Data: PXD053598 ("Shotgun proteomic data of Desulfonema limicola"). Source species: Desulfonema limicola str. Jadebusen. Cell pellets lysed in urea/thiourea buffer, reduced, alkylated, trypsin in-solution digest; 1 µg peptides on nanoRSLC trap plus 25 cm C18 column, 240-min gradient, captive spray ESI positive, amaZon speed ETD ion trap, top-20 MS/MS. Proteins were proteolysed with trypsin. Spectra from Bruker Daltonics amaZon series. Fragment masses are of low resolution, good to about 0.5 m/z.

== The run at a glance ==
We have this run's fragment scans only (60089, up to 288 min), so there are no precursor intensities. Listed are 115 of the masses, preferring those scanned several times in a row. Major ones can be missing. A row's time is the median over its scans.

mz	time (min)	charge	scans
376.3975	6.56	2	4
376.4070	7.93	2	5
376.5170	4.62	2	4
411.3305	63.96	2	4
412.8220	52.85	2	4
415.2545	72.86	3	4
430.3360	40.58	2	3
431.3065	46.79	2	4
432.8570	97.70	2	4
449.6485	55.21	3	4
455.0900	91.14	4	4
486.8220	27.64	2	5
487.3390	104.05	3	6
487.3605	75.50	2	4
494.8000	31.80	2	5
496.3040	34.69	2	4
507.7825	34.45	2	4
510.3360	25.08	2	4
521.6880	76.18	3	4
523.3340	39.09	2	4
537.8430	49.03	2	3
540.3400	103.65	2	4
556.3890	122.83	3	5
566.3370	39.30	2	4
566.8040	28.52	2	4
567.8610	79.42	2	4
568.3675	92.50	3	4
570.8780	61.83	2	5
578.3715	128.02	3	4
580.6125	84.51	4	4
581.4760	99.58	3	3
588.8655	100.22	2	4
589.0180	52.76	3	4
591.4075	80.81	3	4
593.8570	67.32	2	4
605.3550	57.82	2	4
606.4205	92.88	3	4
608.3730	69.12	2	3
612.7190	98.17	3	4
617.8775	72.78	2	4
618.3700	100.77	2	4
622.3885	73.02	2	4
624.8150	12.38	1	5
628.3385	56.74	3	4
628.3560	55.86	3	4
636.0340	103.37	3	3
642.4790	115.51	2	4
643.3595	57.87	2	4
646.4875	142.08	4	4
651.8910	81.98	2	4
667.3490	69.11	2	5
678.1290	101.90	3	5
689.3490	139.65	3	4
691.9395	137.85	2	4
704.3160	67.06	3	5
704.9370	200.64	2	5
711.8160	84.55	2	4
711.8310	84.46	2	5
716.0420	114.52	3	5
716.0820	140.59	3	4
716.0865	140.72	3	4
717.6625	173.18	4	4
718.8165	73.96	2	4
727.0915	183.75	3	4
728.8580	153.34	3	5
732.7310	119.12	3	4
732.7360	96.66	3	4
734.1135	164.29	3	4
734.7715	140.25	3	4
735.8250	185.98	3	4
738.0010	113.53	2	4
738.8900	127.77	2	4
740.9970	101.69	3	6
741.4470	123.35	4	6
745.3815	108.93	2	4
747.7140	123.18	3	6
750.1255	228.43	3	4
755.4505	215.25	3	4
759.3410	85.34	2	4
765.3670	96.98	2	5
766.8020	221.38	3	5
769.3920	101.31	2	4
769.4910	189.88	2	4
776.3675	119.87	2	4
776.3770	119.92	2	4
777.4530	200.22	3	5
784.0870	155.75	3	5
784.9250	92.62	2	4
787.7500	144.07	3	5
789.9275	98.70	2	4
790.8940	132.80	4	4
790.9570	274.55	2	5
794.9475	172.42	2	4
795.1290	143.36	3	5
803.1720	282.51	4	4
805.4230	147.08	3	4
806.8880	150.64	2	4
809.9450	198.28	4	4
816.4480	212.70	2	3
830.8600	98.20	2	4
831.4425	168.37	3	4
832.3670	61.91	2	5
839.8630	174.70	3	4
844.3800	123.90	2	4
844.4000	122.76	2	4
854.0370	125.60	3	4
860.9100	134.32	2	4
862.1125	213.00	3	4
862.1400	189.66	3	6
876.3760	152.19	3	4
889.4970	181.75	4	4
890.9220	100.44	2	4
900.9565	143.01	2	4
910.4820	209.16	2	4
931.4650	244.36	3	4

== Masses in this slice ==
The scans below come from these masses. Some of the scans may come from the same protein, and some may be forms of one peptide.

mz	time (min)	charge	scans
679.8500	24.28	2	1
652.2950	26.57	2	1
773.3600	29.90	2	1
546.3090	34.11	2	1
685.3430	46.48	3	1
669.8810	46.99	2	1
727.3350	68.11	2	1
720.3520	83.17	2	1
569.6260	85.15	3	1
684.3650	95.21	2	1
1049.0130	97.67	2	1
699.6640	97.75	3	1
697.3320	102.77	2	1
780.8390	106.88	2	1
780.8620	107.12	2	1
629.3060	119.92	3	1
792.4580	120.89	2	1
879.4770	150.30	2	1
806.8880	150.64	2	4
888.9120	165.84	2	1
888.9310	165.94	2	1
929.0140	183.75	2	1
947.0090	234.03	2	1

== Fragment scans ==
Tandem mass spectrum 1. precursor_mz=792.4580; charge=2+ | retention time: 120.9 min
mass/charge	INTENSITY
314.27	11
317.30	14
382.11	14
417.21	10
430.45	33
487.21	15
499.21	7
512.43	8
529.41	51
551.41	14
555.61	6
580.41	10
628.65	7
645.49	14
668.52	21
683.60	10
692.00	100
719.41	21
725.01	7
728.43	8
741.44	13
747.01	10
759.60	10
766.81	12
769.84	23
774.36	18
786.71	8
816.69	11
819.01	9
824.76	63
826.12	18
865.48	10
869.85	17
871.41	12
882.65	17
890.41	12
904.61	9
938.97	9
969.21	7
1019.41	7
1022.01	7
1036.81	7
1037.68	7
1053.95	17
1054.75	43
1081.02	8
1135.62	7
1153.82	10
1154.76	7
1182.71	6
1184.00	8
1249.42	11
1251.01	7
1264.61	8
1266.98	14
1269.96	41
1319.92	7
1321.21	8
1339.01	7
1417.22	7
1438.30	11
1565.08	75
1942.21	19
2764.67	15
Fragment annotation: 317.30 is y3 +AVK, 430.45 is y4 +L, 529.41 is y5 +V, 628.65 is y6 +V, 824.76 is y8 +PV, 938.97 is y9 +N, 1053.95 is y10 +D, 1182.71 is y11 +E, 1269.96 is y12 +S, 692.00 is y13++ +I, 314.27 is b3 +TVI, 645.49 is b6 +SED, 759.60 is b7 +N, 1054.75 is b10 +PVV, 1153.82 is b11 +V, 1266.98 is b12 +L, 741.44 is b7-H2O, 1135.62 is b11-H2O, 1319.92 is b13-H2O, 512.43 is b5-H2O or y5-NH3, 1154.76 is b11 13C
Likeliest peptide: TVISEDNPVVVLAVK as its M+1 isotope (prob. 0.99)

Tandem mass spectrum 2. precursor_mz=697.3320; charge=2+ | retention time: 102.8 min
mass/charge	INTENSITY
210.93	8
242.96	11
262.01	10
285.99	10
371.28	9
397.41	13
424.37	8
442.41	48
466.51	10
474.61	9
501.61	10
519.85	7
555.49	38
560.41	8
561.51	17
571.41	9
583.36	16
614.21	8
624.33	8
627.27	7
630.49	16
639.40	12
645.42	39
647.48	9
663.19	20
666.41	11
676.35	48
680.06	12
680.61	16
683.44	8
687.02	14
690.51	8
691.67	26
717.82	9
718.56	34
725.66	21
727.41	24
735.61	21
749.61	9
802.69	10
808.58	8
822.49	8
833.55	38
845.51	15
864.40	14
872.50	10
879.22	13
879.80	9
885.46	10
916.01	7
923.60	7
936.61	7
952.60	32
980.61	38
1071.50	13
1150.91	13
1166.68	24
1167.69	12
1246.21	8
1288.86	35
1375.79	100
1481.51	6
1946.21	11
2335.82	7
Fragment annotation: 371.28 is y3 +QHS, 442.41 is y4 +A, 555.49 is y5 +I, 718.56 is y6 +Y, 833.55 is y7 +D, 980.61 is y8 +F, 1166.68 is y10 +DA, 561.51 is b5, 676.35 is b6 +D, 952.60 is b8 +YI, 1288.86 is b11 +AQH, 424.37 is y4-H2O, 397.41 is b4-NH3, 822.49 is b7-NH3, 1167.69 is y10 13C
Likeliest peptide: VQDAFDYIAQHS (prob. 0.99)

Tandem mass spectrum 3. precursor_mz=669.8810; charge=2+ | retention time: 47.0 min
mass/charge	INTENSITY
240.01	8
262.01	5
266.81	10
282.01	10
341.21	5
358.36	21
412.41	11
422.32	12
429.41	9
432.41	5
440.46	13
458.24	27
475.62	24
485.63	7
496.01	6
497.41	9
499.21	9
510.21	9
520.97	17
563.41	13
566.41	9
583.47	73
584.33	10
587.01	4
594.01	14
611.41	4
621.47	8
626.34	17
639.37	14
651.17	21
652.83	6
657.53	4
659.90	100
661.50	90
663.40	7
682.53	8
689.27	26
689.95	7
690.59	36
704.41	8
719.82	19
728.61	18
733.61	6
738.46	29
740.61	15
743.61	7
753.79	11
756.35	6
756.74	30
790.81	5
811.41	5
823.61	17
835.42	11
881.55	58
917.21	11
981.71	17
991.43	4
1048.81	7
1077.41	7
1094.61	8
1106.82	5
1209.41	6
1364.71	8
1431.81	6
Fragment annotation: 358.36 is y3 +NPK, 429.41 is y4 +A, 583.47 is y6 +PG, 682.53 is y7 +V, 753.79 is y8 +A, 881.55 is y9 +Q, 458.24 is b5, 657.53 is b7 +QA, 756.74 is b8 +V, 981.71 is b11 +PGA, 412.41 is y4-NH3, 566.41 is y6-NH3, 440.46 is b5-H2O, 639.37 is b7-H2O, 738.46 is b8-H2O, 728.61 is a8, 584.33 is y6 13C
Likeliest peptide: VGTTVQAVPGANPK (prob. 0.90)

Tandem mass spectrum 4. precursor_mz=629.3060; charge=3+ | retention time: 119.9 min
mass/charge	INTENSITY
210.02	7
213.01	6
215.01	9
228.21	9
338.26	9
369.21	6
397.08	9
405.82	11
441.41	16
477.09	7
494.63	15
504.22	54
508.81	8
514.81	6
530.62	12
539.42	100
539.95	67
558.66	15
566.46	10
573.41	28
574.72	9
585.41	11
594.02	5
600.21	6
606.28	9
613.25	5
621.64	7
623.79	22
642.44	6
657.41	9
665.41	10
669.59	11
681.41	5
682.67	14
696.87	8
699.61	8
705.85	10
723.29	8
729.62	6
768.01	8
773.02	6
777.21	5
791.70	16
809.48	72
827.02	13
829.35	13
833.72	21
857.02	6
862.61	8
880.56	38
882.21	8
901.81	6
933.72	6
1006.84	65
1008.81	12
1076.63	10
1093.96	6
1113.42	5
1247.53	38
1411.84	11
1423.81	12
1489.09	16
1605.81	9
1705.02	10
Fragment annotation: 338.26 is y2 +YR, 723.29 is y5 +QQE, 1006.84 is y8 +PVS, 504.22 is y8++, 574.72 is y10++ +AA, 477.09 is b4, 681.41 is b6 +FG, 809.48 is b8 +GA, 880.56 is b9 +A, 1076.63 is b11 +PV, 606.28 is b5-H2O, 862.61 is b9-H2O, 573.41 is b12-H2O++
Likeliest peptide: SFELFGGAAPVSQQEYR (prob. 0.99)

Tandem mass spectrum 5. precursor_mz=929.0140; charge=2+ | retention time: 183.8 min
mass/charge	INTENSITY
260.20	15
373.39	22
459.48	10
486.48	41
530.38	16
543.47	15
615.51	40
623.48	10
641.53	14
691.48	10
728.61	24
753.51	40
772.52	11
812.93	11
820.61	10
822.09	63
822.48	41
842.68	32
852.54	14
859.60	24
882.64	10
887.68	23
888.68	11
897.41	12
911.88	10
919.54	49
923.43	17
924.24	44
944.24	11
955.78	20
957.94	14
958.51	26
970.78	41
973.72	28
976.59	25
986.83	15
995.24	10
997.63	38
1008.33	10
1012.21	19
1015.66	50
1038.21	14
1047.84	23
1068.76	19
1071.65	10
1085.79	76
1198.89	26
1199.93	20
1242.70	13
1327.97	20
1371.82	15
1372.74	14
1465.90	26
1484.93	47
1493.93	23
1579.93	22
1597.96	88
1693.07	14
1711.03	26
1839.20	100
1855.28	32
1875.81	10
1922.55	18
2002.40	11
Fragment annotation: 260.20 is y2 +LK, 373.39 is y3 +I, 486.48 is y4 +L, 615.51 is y5 +E, 728.61 is y6 +I, 842.68 is y7 +N, 970.78 is y8 +Q, 1085.79 is y9 +D, 543.47 is y9++, 1198.89 is y10 +L, 1327.97 is y11 +E, 822.09 is y14++ +SLD, 530.38 is b5, 772.52 is b7 +EL, 887.68 is b8 +D, 1015.66 is b9 +Q, 1242.70 is b11 +NI, 1371.82 is b12 +E, 1484.93 is b13 +L, 1597.96 is b14 +I, 1711.03 is b15 +L, 1068.76 is y9-NH3, 641.53 is b6-H2O, 997.63 is b9-H2O, 1579.93 is b14-H2O, 1693.07 is b15-H2O, 859.60 is a8, 919.54 is precursor-H2O++, 888.68 is b8 13C, 1199.93 is y10 13C, 1372.74 is b12 13C
Likeliest peptide: TISLDELDQNIELILK (prob. 0.99)

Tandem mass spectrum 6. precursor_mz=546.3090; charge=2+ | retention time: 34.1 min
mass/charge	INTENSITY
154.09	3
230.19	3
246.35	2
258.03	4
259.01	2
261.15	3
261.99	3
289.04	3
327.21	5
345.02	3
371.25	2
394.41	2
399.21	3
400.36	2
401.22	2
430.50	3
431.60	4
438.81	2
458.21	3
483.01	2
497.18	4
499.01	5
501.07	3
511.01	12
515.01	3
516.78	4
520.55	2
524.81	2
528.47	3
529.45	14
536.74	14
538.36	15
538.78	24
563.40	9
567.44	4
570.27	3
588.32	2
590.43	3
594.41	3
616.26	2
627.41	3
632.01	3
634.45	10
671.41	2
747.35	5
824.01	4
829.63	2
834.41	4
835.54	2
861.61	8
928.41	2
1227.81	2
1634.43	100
Fragment annotation: 563.40 is y4, 634.45 is y5 +A, 747.35 is y6 +I, 834.41 is y7 +S, 258.03 is b2 +EK, 345.02 is b3 +S, 458.21 is b4 +I, 529.45 is b5 +A, 616.26 is y5-H2O, 327.21 is b3-H2O, 511.01 is b5-H2O, 230.19 is a2, 835.54 is y7 13C
Likeliest peptide: EKSIAIFQR (prob. 0.75)

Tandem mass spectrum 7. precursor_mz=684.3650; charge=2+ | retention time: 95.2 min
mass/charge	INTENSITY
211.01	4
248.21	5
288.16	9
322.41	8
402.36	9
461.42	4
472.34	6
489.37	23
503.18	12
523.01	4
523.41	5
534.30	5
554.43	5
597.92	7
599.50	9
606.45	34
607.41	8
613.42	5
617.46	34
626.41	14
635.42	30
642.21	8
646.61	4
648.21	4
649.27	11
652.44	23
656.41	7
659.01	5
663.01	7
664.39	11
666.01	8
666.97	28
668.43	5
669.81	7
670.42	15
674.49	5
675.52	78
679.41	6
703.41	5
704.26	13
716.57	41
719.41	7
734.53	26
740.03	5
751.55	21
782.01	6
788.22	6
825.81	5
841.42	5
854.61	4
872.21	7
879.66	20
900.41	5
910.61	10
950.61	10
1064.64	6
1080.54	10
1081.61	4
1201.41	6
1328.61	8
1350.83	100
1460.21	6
Fragment annotation: 288.16 is y2 +LR, 402.36 is y3 +N, 503.18 is y4 +T, 617.46 is y5 +N, 716.57 is y6 +V, 879.66 is y7 +Y, 950.61 is y8 +A, 1064.64 is y9 +N, 606.45 is y10++ +F, 489.37 is b5, 652.44 is b6 +Y, 751.55 is b7 +V, 1080.54 is b10 +NTN, 599.50 is y5-H2O, 472.34 is b5-NH3, 635.42 is b6-NH3, 734.53 is b7-NH3, 461.42 is a5, 675.52 is precursor-H2O++, 1081.61 is b10 13C
Likeliest peptide: GVFNAYVNTNLR (prob. 0.99)

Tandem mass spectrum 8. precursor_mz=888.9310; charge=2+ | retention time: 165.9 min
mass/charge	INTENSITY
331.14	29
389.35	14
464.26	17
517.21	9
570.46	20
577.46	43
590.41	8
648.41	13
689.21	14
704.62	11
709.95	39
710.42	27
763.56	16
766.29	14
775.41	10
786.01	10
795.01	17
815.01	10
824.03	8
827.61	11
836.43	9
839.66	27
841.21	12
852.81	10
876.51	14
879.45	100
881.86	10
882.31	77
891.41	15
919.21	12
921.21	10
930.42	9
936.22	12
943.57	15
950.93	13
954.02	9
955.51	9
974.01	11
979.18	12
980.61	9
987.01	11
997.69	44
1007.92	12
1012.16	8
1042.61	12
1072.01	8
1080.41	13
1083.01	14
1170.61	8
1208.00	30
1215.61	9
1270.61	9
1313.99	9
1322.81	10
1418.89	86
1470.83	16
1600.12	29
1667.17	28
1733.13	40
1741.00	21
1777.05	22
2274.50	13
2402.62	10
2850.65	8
Fragment annotation: 464.26 is y3 +EC[+57.0215]R, 577.46 is y4 +L, 648.41 is y5 +A, 997.69 is y7 +YW, 1208.00 is y9 +PI, 1418.89 is y11 +PN, 709.95 is y11++, 795.01 is y13++ +GL, 570.46 is b6, 943.57 is b9 +PIY, 1313.99 is b12 +WAL, 980.61 is y7-NH3, 763.56 is b8-NH3, 879.45 is precursor-H2O++
Likeliest peptide: MGGLPNPIYWALEC[+57.0215]R (prob. 0.99)

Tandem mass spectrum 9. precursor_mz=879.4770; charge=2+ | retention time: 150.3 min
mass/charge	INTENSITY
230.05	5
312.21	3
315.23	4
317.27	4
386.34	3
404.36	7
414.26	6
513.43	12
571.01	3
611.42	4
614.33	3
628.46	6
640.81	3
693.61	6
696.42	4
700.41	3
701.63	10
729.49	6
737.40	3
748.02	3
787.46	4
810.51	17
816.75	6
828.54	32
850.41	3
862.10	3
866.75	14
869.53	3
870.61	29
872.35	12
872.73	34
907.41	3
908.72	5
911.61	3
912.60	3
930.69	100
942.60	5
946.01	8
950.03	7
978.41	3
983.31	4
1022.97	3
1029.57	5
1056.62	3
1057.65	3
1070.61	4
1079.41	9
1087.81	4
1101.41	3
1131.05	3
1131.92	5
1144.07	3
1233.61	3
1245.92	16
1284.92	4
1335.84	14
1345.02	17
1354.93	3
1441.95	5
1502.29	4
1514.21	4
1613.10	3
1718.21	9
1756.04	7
Fragment annotation: 317.27 is y3 +AVK, 404.36 is y4 +S, 701.63 is y7 +ILA, 816.75 is y8 +D, 930.69 is y10 +GG, 1245.92 is y13 +DTV, 1345.02 is y14 +V, 315.23 is b3 +WAG, 414.26 is b4 +V, 513.43 is b5 +V, 628.46 is b6 +D, 729.49 is b7 +T, 828.54 is b8 +V, 942.60 is b10 +GG, 1057.65 is b11 +D, 1354.93 is b14 +ILA, 1441.95 is b15 +S, 912.60 is y10-H2O, 611.42 is b6-NH3, 810.51 is b8-H2O, 870.61 is precursor-H2O++
Likeliest peptide: WAGVVDTVGGDILASAVK (prob. 0.99)

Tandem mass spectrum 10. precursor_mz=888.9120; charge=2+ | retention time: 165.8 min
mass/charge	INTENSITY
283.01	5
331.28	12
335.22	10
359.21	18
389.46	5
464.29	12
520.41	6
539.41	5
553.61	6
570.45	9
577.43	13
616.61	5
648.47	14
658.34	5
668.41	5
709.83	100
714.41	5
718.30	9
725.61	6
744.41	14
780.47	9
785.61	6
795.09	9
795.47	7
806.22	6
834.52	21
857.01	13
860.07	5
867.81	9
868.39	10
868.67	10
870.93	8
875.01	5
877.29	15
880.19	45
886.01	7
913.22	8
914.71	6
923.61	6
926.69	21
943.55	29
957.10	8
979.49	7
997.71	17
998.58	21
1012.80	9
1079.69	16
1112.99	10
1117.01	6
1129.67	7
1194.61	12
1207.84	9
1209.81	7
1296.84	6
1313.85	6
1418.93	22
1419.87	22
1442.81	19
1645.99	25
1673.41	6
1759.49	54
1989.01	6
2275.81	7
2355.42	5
The same precursor as scan 8 and at about the same time. Recurring here: that scan's y3, y4, y5, y7, y9, y11, y11++ and y13++.
Fragment annotation: 335.22 is y2 +C[+57.0215]R, 464.29 is y3 +E, 577.43 is y4 +L, 648.47 is y5 +A, 834.52 is y6 +W, 997.71 is y7 +Y, 1207.84 is y9 +PI, 1418.93 is y11 +PN, 709.83 is y11++, 795.09 is y13++ +GL, 1645.99 is y14 +G, 359.21 is b4, 570.45 is b6 +PN, 780.47 is b8 +PI, 943.55 is b9 +Y, 1129.67 is b10 +W, 1313.85 is b12 +AL, 1442.81 is b13 +E, 979.49 is y7-H2O, 926.69 is b9-NH3, 1296.84 is b12-NH3, 331.28 is a4, 880.19 is precursor-H2O++, 1419.87 is y11 13C
Likeliest peptide: MGGLPNPIYWALEC[+57.0215]R (prob. 0.99)

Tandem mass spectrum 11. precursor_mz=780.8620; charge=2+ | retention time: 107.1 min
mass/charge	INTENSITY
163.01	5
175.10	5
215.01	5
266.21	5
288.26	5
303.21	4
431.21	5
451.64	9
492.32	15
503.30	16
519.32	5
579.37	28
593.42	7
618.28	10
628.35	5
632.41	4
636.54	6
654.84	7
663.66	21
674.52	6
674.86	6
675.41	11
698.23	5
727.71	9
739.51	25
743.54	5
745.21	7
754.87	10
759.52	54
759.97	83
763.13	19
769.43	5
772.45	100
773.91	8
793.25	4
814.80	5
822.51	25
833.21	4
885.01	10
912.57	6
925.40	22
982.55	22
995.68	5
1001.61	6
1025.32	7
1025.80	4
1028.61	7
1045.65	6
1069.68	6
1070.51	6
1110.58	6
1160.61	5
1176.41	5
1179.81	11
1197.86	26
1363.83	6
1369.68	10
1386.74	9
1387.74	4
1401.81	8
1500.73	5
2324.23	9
Fragment annotation: 288.26 is y2 +LR, 739.51 is y5 +C[+57.0215]QY, 925.40 is y6 +W, 1069.68 is y8 +SG, 1197.86 is y9 +Q, 492.32 is b4, 636.54 is b6 +SG, 822.51 is b7 +W, 1110.58 is b9 +C[+57.0215]Q, 1386.74 is b11 +YL, 1179.81 is y9-H2O, 654.84 is y10-H2O++, 618.28 is b6-H2O, 1369.68 is b11-NH3, 579.37 is b5 or y4, 982.55 is y7 or b8, 1387.74 is b11 13C
Likeliest peptide: SFEQSGWC[+57.0215]QYLR (prob. 0.99)

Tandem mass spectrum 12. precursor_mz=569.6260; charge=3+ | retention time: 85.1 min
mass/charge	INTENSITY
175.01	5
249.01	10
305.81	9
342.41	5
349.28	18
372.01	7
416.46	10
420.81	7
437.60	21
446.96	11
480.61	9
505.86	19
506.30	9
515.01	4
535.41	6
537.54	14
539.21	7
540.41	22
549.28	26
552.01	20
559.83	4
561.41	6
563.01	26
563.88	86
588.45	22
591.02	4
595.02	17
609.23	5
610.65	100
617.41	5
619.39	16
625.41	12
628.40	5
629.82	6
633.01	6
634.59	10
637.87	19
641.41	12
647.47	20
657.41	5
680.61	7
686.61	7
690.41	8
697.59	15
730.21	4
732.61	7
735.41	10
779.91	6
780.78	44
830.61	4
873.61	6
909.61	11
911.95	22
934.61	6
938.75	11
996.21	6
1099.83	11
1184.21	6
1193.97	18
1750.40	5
Fragment annotation: 610.65 is y6, 697.59 is y7 +S, 349.28 is y7++, 641.41 is y13++, 420.81 is b8++, 505.86 is b10++ +GL, 647.47 is b13++ +SPV, 780.78 is b16++ +PAV, 680.61 is y7-NH3, 305.81 is b6++ or y6++, 540.41 is b11-H2O++ or y11-H2O++, 549.28 is b11++ or y11++, 563.88 is precursor-H2O+++
Likeliest peptide: GAC[+57.0215]HPSVMGLSPVPAVK (prob. 0.99)

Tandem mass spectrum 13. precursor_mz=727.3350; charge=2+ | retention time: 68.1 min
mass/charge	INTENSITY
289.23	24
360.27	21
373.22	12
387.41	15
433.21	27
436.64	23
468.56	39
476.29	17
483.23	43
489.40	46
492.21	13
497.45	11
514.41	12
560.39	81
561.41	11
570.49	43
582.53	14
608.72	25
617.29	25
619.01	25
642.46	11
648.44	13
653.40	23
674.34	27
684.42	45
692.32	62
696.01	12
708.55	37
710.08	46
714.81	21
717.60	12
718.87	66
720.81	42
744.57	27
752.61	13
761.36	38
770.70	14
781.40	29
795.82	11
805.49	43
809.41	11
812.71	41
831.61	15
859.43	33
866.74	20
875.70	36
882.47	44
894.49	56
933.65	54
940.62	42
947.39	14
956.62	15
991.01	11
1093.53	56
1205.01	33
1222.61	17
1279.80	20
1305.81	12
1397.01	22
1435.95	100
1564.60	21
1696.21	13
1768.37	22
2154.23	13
Fragment annotation: 289.23 is y2 +NR, 360.27 is y3 +A, 489.40 is y4 +E, 560.39 is y5 +A, 744.57 is y7 +AI, 875.70 is y8 +M, 617.29 is y11++ +TEQ, 1397.01 is y12 +Y, 781.40 is b7, 894.49 is b8 +I, 1279.80 is b12, 433.21 is b4-H2O, 692.32 is b6-H2O, 947.39 is b9-H2O
Likeliest peptide: GYTEQMAIAEANR (prob. 0.99)

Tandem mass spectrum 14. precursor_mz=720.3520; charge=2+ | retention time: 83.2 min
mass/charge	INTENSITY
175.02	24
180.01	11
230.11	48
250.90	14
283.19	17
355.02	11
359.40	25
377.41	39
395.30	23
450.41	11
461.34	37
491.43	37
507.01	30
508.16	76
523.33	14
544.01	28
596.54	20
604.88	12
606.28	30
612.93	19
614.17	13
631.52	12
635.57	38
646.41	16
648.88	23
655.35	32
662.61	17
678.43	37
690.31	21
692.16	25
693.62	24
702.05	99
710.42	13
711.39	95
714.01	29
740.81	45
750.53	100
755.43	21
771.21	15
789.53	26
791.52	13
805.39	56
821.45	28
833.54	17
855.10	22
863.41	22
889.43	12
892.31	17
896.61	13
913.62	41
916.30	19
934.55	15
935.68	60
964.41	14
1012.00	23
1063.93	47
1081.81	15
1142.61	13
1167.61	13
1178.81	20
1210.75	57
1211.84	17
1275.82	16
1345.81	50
Fragment annotation: 359.40 is y3 +IAR, 635.57 is y5 +EF, 750.53 is y6 +D, 821.45 is y7 +A, 935.68 is y8 +N, 1063.93 is y9 +Q, 1210.75 is y10 +F, 606.28 is y10++, 230.11 is b2 +TQ, 377.41 is b3 +F, 690.31 is b6 +QNA, 805.39 is b7 +D, 934.55 is b8 +E, 711.39 is precursor-H2O++, 1211.84 is y10 13C
Likeliest peptide: TQFQNADEFIAR (prob. 0.99)

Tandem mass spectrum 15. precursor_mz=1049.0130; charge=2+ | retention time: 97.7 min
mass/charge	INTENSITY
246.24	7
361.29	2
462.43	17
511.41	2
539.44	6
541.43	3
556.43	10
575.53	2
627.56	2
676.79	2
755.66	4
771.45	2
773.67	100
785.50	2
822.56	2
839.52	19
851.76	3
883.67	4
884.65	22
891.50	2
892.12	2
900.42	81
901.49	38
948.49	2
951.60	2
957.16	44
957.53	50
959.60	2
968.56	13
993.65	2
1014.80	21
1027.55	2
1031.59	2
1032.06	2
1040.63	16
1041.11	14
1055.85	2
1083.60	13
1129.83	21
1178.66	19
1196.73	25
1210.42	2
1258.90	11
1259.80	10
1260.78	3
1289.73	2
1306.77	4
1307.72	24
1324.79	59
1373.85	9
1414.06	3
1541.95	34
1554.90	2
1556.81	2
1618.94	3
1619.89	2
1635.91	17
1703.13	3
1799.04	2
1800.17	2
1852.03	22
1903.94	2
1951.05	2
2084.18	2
Fragment annotation: 246.24 is y2 +VK, 361.29 is y3 +D, 462.43 is y4 +T, 575.53 is y5 +I, 773.67 is y7 +PT, 1014.80 is y9 +IQ, 1129.83 is y10 +D, 1258.90 is y11 +E, 1373.85 is y12 +D, 1541.95 is y14 +PA, 851.76 is y15++ +C[+57.0215], 1799.04 is y16 +P, 900.42 is y16++, 957.16 is y17++ +N, 556.43 is b5, 839.52 is b8 +PAD, 968.56 is b9 +E, 1083.60 is b10 +D, 1196.73 is b11 +I, 1324.79 is b12 +Q, 1635.91 is b15 +PTI, 1852.03 is b17 +TD, 1951.05 is b18 +V, 755.66 is y7-H2O, 883.67 is y8-H2O, 884.65 is y8-NH3, 539.44 is b5-NH3, 822.56 is b8-NH3, 951.60 is b9-NH3, 1178.66 is b11-H2O, 1306.77 is b12-H2O, 1307.72 is b12-NH3, 1618.94 is b15-NH3, 1259.80 is y11 13C, 1619.89 is b15-NH3 13C, 1800.17 is y16 13C
Likeliest peptide: LANPC[+57.0215]PADEDIQPTITDVK (prob. 0.99)

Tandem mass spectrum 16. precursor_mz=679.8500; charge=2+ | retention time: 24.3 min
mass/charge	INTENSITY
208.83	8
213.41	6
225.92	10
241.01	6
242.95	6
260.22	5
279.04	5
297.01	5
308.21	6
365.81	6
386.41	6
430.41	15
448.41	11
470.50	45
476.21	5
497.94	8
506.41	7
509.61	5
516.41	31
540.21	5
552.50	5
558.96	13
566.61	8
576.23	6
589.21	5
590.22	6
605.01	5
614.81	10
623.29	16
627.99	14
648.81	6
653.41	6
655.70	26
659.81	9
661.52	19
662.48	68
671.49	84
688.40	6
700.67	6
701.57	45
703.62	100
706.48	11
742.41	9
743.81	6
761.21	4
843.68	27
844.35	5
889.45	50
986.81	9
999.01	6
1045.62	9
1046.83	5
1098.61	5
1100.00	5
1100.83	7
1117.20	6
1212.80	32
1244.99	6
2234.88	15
Fragment annotation: 260.22 is y2 +LK, 470.50 is y4 +PL, 655.70 is y6 +GK, 742.41 is y7 +S, 843.68 is y8 +T, 1045.62 is y10 +SD, 558.96 is y11++ +A, 1244.99 is y12 +Q, 623.29 is y12++, 516.41 is b5, 761.21 is b8 +TSG, 889.45 is b9 +K, 986.81 is b10 +P, 1212.80 is b12 +LL, 1098.61 is y11-H2O
Likeliest peptide: NQASDTSGKPLLK (prob. 0.99)

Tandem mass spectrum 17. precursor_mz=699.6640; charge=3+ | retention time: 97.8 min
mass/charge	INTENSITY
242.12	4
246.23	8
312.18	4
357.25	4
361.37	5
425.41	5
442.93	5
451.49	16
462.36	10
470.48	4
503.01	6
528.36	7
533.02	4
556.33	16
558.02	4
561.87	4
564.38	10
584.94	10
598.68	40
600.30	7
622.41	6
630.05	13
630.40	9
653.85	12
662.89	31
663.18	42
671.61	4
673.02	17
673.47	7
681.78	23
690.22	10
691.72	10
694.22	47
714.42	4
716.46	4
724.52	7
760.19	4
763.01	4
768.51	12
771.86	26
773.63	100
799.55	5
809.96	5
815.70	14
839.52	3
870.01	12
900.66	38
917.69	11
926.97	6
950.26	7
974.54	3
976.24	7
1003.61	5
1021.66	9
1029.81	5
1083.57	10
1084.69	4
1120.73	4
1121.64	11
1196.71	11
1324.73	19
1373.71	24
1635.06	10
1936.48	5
The same neutral mass as scan 15, in a different charge state and at about the same time. Shared peaks include scan 15's b10, b11, b12, y2, y3, y4, y7 and y12.
Fragment annotation: 246.23 is y2 +VK, 361.37 is y3 +D, 462.36 is y4 +T, 773.63 is y7 +PTI, 451.49 is y8++ +Q, 630.05 is y11++ +EDI, 1373.71 is y12 +D, 771.86 is y14++ +PA, 556.33 is b5, 724.52 is b7 +PA, 839.52 is b8 +D, 1083.57 is b10 +ED, 1196.71 is b11 +I, 598.68 is b11++, 1324.73 is b12 +Q, 663.18 is b12++, 976.24 is b18++, 653.85 is b12-H2O++, 917.69 is b17-H2O++, 528.36 is a5, 1084.69 is b10 13C
Likeliest peptide: LANPC[+57.0215]PADEDIQPTITDVK (prob. 0.99)

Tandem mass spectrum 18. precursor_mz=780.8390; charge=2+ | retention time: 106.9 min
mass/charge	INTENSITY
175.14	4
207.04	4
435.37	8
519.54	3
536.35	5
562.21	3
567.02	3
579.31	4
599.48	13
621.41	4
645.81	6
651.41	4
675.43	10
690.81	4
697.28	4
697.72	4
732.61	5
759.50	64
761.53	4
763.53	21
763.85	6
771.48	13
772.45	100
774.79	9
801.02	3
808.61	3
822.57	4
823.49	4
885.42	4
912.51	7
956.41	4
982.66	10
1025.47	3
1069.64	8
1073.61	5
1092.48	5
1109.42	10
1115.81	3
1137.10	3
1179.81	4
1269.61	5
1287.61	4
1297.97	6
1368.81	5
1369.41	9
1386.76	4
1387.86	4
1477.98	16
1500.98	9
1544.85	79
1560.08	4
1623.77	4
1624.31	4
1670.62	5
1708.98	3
Same precursor as scan 11 and at about the same time. The peaks in common include that scan's b7, b11 and y8.
Fragment annotation: 175.14 is y1 +R, 1069.64 is y8, 599.48 is y9++ +Q, 822.57 is b7, 1386.76 is b11, 1179.81 is y9-H2O, 1092.48 is b9-H2O, 1368.81 is b11-H2O, 982.66 is y7 or b8, 771.48 is precursor-H2O++
Likeliest peptide: SFEQSGWC[+57.0215]QYLR (prob. 0.95)

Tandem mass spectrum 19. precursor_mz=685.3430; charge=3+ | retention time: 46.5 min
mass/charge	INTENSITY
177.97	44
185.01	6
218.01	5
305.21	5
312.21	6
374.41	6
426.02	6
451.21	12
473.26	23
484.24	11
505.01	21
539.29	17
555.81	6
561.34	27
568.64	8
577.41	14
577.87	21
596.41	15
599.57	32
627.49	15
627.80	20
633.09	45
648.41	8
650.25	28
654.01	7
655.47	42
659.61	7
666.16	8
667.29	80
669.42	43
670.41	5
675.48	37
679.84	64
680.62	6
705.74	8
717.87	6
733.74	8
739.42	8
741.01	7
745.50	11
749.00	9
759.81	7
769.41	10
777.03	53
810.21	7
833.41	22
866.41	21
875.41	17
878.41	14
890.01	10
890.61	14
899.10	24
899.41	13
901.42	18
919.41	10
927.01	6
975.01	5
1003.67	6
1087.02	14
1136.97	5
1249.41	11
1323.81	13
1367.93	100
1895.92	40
Fragment annotation: 305.21 is y3 +TGK, 919.41 is y9, 577.41 is y11++ +PH, 655.47 is y12++ +R, 777.03 is y14++ +GW, 561.34 is y15+++ +E, 899.10 is y16++ +D, 599.57 is y16+++, 1895.92 is y17 +V, 633.09 is y17+++, 745.50 is b7, 901.42 is b8 +R, 669.42 is b12++, 733.74 is b13++ +Q, 875.41 is b16++ +VGQ, 473.26 is y5-NH3, 739.42 is y13-H2O++, 890.01 is y16-H2O++, 975.01 is y18-H2O++, 484.24 is b5-H2O, 866.41 is b16-H2O++, 451.21 is b8++ or y9-H2O++, 568.64 is b10++ or y11-H2O++
Likeliest peptide: SAVDEGWRPHSDQVGQTGK (prob. 0.99)

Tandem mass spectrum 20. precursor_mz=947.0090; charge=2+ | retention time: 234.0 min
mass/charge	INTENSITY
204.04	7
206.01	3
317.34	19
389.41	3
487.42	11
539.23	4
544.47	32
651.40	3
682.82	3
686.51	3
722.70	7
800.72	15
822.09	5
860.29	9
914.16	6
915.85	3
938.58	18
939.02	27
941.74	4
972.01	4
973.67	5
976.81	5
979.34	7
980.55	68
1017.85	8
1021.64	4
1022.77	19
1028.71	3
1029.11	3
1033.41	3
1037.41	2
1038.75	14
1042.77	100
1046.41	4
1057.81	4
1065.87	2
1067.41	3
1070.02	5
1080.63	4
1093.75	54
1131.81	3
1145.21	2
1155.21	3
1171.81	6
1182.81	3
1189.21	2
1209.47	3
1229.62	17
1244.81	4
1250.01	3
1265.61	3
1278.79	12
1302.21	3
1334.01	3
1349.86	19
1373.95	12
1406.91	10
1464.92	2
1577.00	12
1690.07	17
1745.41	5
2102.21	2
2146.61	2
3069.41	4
Fragment annotation: 317.34 is y3 +LGK, 487.42 is y5 +GL, 544.47 is y6 +G, 686.51 is y8 +AA, 800.72 is y9 +N, 1042.77 is y11 +EL, 1171.81 is y12 +E, 651.40 is b6, 722.70 is b7 +A, 980.55 is b9 +EE, 1093.75 is b10 +L, 1278.79 is b12 +NA, 1349.86 is b13 +A, 1406.91 is b14 +G, 1577.00 is b16 +GL, 1690.07 is b17 +L, 1065.87 is a10
Likeliest peptide: [-17.0265]-QVVDLLAEELNAAGGLLGK (prob. 0.99)

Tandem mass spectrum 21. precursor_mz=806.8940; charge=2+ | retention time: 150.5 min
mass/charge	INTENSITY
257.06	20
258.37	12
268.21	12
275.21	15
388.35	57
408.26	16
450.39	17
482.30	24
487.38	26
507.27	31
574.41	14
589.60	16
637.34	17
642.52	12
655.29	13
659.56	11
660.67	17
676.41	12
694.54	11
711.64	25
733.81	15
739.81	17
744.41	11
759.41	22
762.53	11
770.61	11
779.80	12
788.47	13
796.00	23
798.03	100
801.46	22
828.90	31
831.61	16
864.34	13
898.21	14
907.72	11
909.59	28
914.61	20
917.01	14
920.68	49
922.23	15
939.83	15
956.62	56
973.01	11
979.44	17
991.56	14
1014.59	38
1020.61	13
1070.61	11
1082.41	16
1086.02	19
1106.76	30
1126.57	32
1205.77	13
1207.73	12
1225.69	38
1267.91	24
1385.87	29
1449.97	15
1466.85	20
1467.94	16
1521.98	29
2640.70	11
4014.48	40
Fragment annotation: 275.21 is y2 +QQ, 388.35 is y3 +L, 487.38 is y4 +V, 920.68 is y8, 991.56 is y9 +A, 1106.76 is y10 +D, 1205.77 is y11 +V, 408.26 is b3 +LYM, 507.27 is b4 +V, 979.44 is b9, 1126.57 is b10 +F, 1225.69 is b11 +V, 1466.85 is b13 +LQ, 788.47 is y7-NH3, 676.41 is b6-NH3, 1207.73 is b11-H2O, 798.03 is precursor-H2O++, 1467.94 is b13 13C
Likeliest peptide: LYMVDADGNFVLQQ (prob. 0.99)

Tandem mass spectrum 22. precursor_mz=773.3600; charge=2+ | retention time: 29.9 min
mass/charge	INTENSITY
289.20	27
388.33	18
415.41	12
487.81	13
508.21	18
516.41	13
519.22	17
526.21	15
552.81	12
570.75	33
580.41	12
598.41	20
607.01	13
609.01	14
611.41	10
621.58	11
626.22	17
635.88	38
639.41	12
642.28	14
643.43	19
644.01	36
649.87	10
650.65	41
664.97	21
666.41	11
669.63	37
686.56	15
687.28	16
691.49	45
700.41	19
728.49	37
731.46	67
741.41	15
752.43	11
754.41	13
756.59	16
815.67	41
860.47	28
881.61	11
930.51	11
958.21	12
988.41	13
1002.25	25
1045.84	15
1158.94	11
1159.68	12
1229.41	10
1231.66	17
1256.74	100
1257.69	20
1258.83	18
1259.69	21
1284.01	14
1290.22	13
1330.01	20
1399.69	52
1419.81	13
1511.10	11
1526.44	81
Fragment annotation: 289.20 is y3 +AAK, 388.33 is y4 +V, 686.56 is y7 +QGI, 815.67 is y8 +E, 930.51 is y9 +D, 649.87 is y12++ +PRD, 731.46 is b6, 860.47 is b7 +E, 988.41 is b8 +Q, 664.97 is b12++, 1399.69 is b13 +A, 598.41 is b5-H2O
Likeliest peptide: SC[+57.0215]PRDDEQGIVAAK (prob. 0.99)

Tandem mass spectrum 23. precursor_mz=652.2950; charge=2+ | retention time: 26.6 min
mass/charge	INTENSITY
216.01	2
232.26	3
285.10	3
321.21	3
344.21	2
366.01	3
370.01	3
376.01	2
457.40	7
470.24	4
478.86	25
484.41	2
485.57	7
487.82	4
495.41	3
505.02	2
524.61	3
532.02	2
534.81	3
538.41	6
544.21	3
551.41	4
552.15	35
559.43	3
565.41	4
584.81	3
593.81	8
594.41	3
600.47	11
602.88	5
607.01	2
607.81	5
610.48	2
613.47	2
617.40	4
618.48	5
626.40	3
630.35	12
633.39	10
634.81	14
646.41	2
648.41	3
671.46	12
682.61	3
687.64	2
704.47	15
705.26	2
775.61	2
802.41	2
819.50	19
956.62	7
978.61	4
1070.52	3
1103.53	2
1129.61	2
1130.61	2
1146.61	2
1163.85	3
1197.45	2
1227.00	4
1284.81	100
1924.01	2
Fragment annotation: 617.40 is y5, 704.47 is y6 +S, 819.50 is y7 +D, 956.62 is y8 +H, 478.86 is y8++, 1103.53 is y9 +F, 552.15 is y9++, 602.88 is y10++ +T, 485.57 is b4, 600.47 is b5 +D, 1129.61 is b10, 565.41 is b10++, 802.41 is y7-NH3, 593.81 is y10-H2O++
Likeliest peptide: VTFHDSC[+57.0215]NPAR (prob. 0.98)

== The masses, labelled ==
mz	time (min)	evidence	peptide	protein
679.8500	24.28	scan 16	NQASDTSGKPLLK	Quinone oxidoreductase, YhdH/YhfP family (A0A975BCW7)
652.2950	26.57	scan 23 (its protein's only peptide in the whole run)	VTFHDSC[+57.0215]NPAR	dsrK (rests on one peptide)
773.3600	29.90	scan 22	SC[+57.0215]PRDDEQGIVAAK	Leucine-binding domain-containing protein (A0A975BCE6)
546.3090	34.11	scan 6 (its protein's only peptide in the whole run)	EKSIAIFQR (uncertain)	larC, if the peptide is right (rests on one peptide)
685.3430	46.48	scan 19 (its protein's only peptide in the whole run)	SAVDEGWRPHSDQVGQTGK	etfA3 (rests on one peptide)
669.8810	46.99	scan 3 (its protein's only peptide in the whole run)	VGTTVQAVPGANPK	FlgD Ig-like domain-containing protein (A0A975GFM2) (rests on one peptide)
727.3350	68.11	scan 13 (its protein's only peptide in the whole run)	GYTEQMAIAEANR	rnfB (rests on one peptide)
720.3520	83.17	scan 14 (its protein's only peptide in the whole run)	TQFQNADEFIAR	Tetratricopeptide repeat-containing protein (A0A975GFQ1) (rests on one peptide)
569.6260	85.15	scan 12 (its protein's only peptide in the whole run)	GAC[+57.0215]HPSVMGLSPVPAVK	thlA (rests on one peptide)
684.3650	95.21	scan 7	GVFNAYVNTNLR	fumA
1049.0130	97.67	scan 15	LANPC[+57.0215]PADEDIQPTITDVK	EF-Hand calcium-binding site-containing (A0A975GEW2)
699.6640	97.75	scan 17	LANPC[+57.0215]PADEDIQPTITDVK	EF-Hand calcium-binding site-containing (A0A975GEW2)
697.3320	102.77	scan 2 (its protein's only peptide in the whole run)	VQDAFDYIAQHS	acpP (rests on one peptide)
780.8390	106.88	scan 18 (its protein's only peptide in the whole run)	SFEQSGWC[+57.0215]QYLR	Type IV secretion system protein, VipB-like (A0A975B900) (rests on one peptide)
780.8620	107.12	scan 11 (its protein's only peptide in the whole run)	SFEQSGWC[+57.0215]QYLR	Type IV secretion system protein, VipB-like (A0A975B900) (rests on one peptide)
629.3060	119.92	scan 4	SFELFGGAAPVSQQEYR	EF-Hand calcium-binding site-containing (A0A975GEW2)
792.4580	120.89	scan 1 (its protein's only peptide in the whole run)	TVISEDNPVVVLAVK as its M+1 isotope	pepT (rests on one peptide)
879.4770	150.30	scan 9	WAGVVDTVGGDILASAVK	Quinone oxidoreductase, YhdH/YhfP family (A0A975BCW7)
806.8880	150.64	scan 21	LYMVDADGNFVLQQ	Leucine-binding domain-containing protein (A0A975BCE6)
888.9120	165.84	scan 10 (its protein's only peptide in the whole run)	MGGLPNPIYWALEC[+57.0215]R	Acetyl-CoA C-acyltransferase (A0A975GGB0) (rests on one peptide)
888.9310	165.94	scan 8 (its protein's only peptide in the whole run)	MGGLPNPIYWALEC[+57.0215]R	Acetyl-CoA C-acyltransferase (A0A975GGB0) (rests on one peptide)
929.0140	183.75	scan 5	TISLDELDQNIELILK	Quinone oxidoreductase, YhdH/YhfP family (A0A975BCW7)
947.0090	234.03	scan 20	[-17.0265]-QVVDLLAEELNAAGGLLGK	Leucine-binding domain-containing protein (A0A975BCE6)

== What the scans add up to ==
- Scans 4, 15 and 17: 2 peptides of EF-Hand calcium-binding site-containing (dnl_07790, A0A975GEW2). These scans cover residues 312-347 of its 364 residues.
- Scans 5, 9 and 16: 3 peptides of Quinone oxidoreductase, YhdH/YhfP family (dnl_52700, A0A975BCW7). These scans cover residues 204-216, 219-236 and 304-319 of its 332 residues.
- Scans 20, 21 and 22: 3 peptides of Leucine-binding domain-containing protein (dnl_52680, A0A975BCE6). These scans cover residues 46-64, 139-152 and 360-373 of its 373 residues.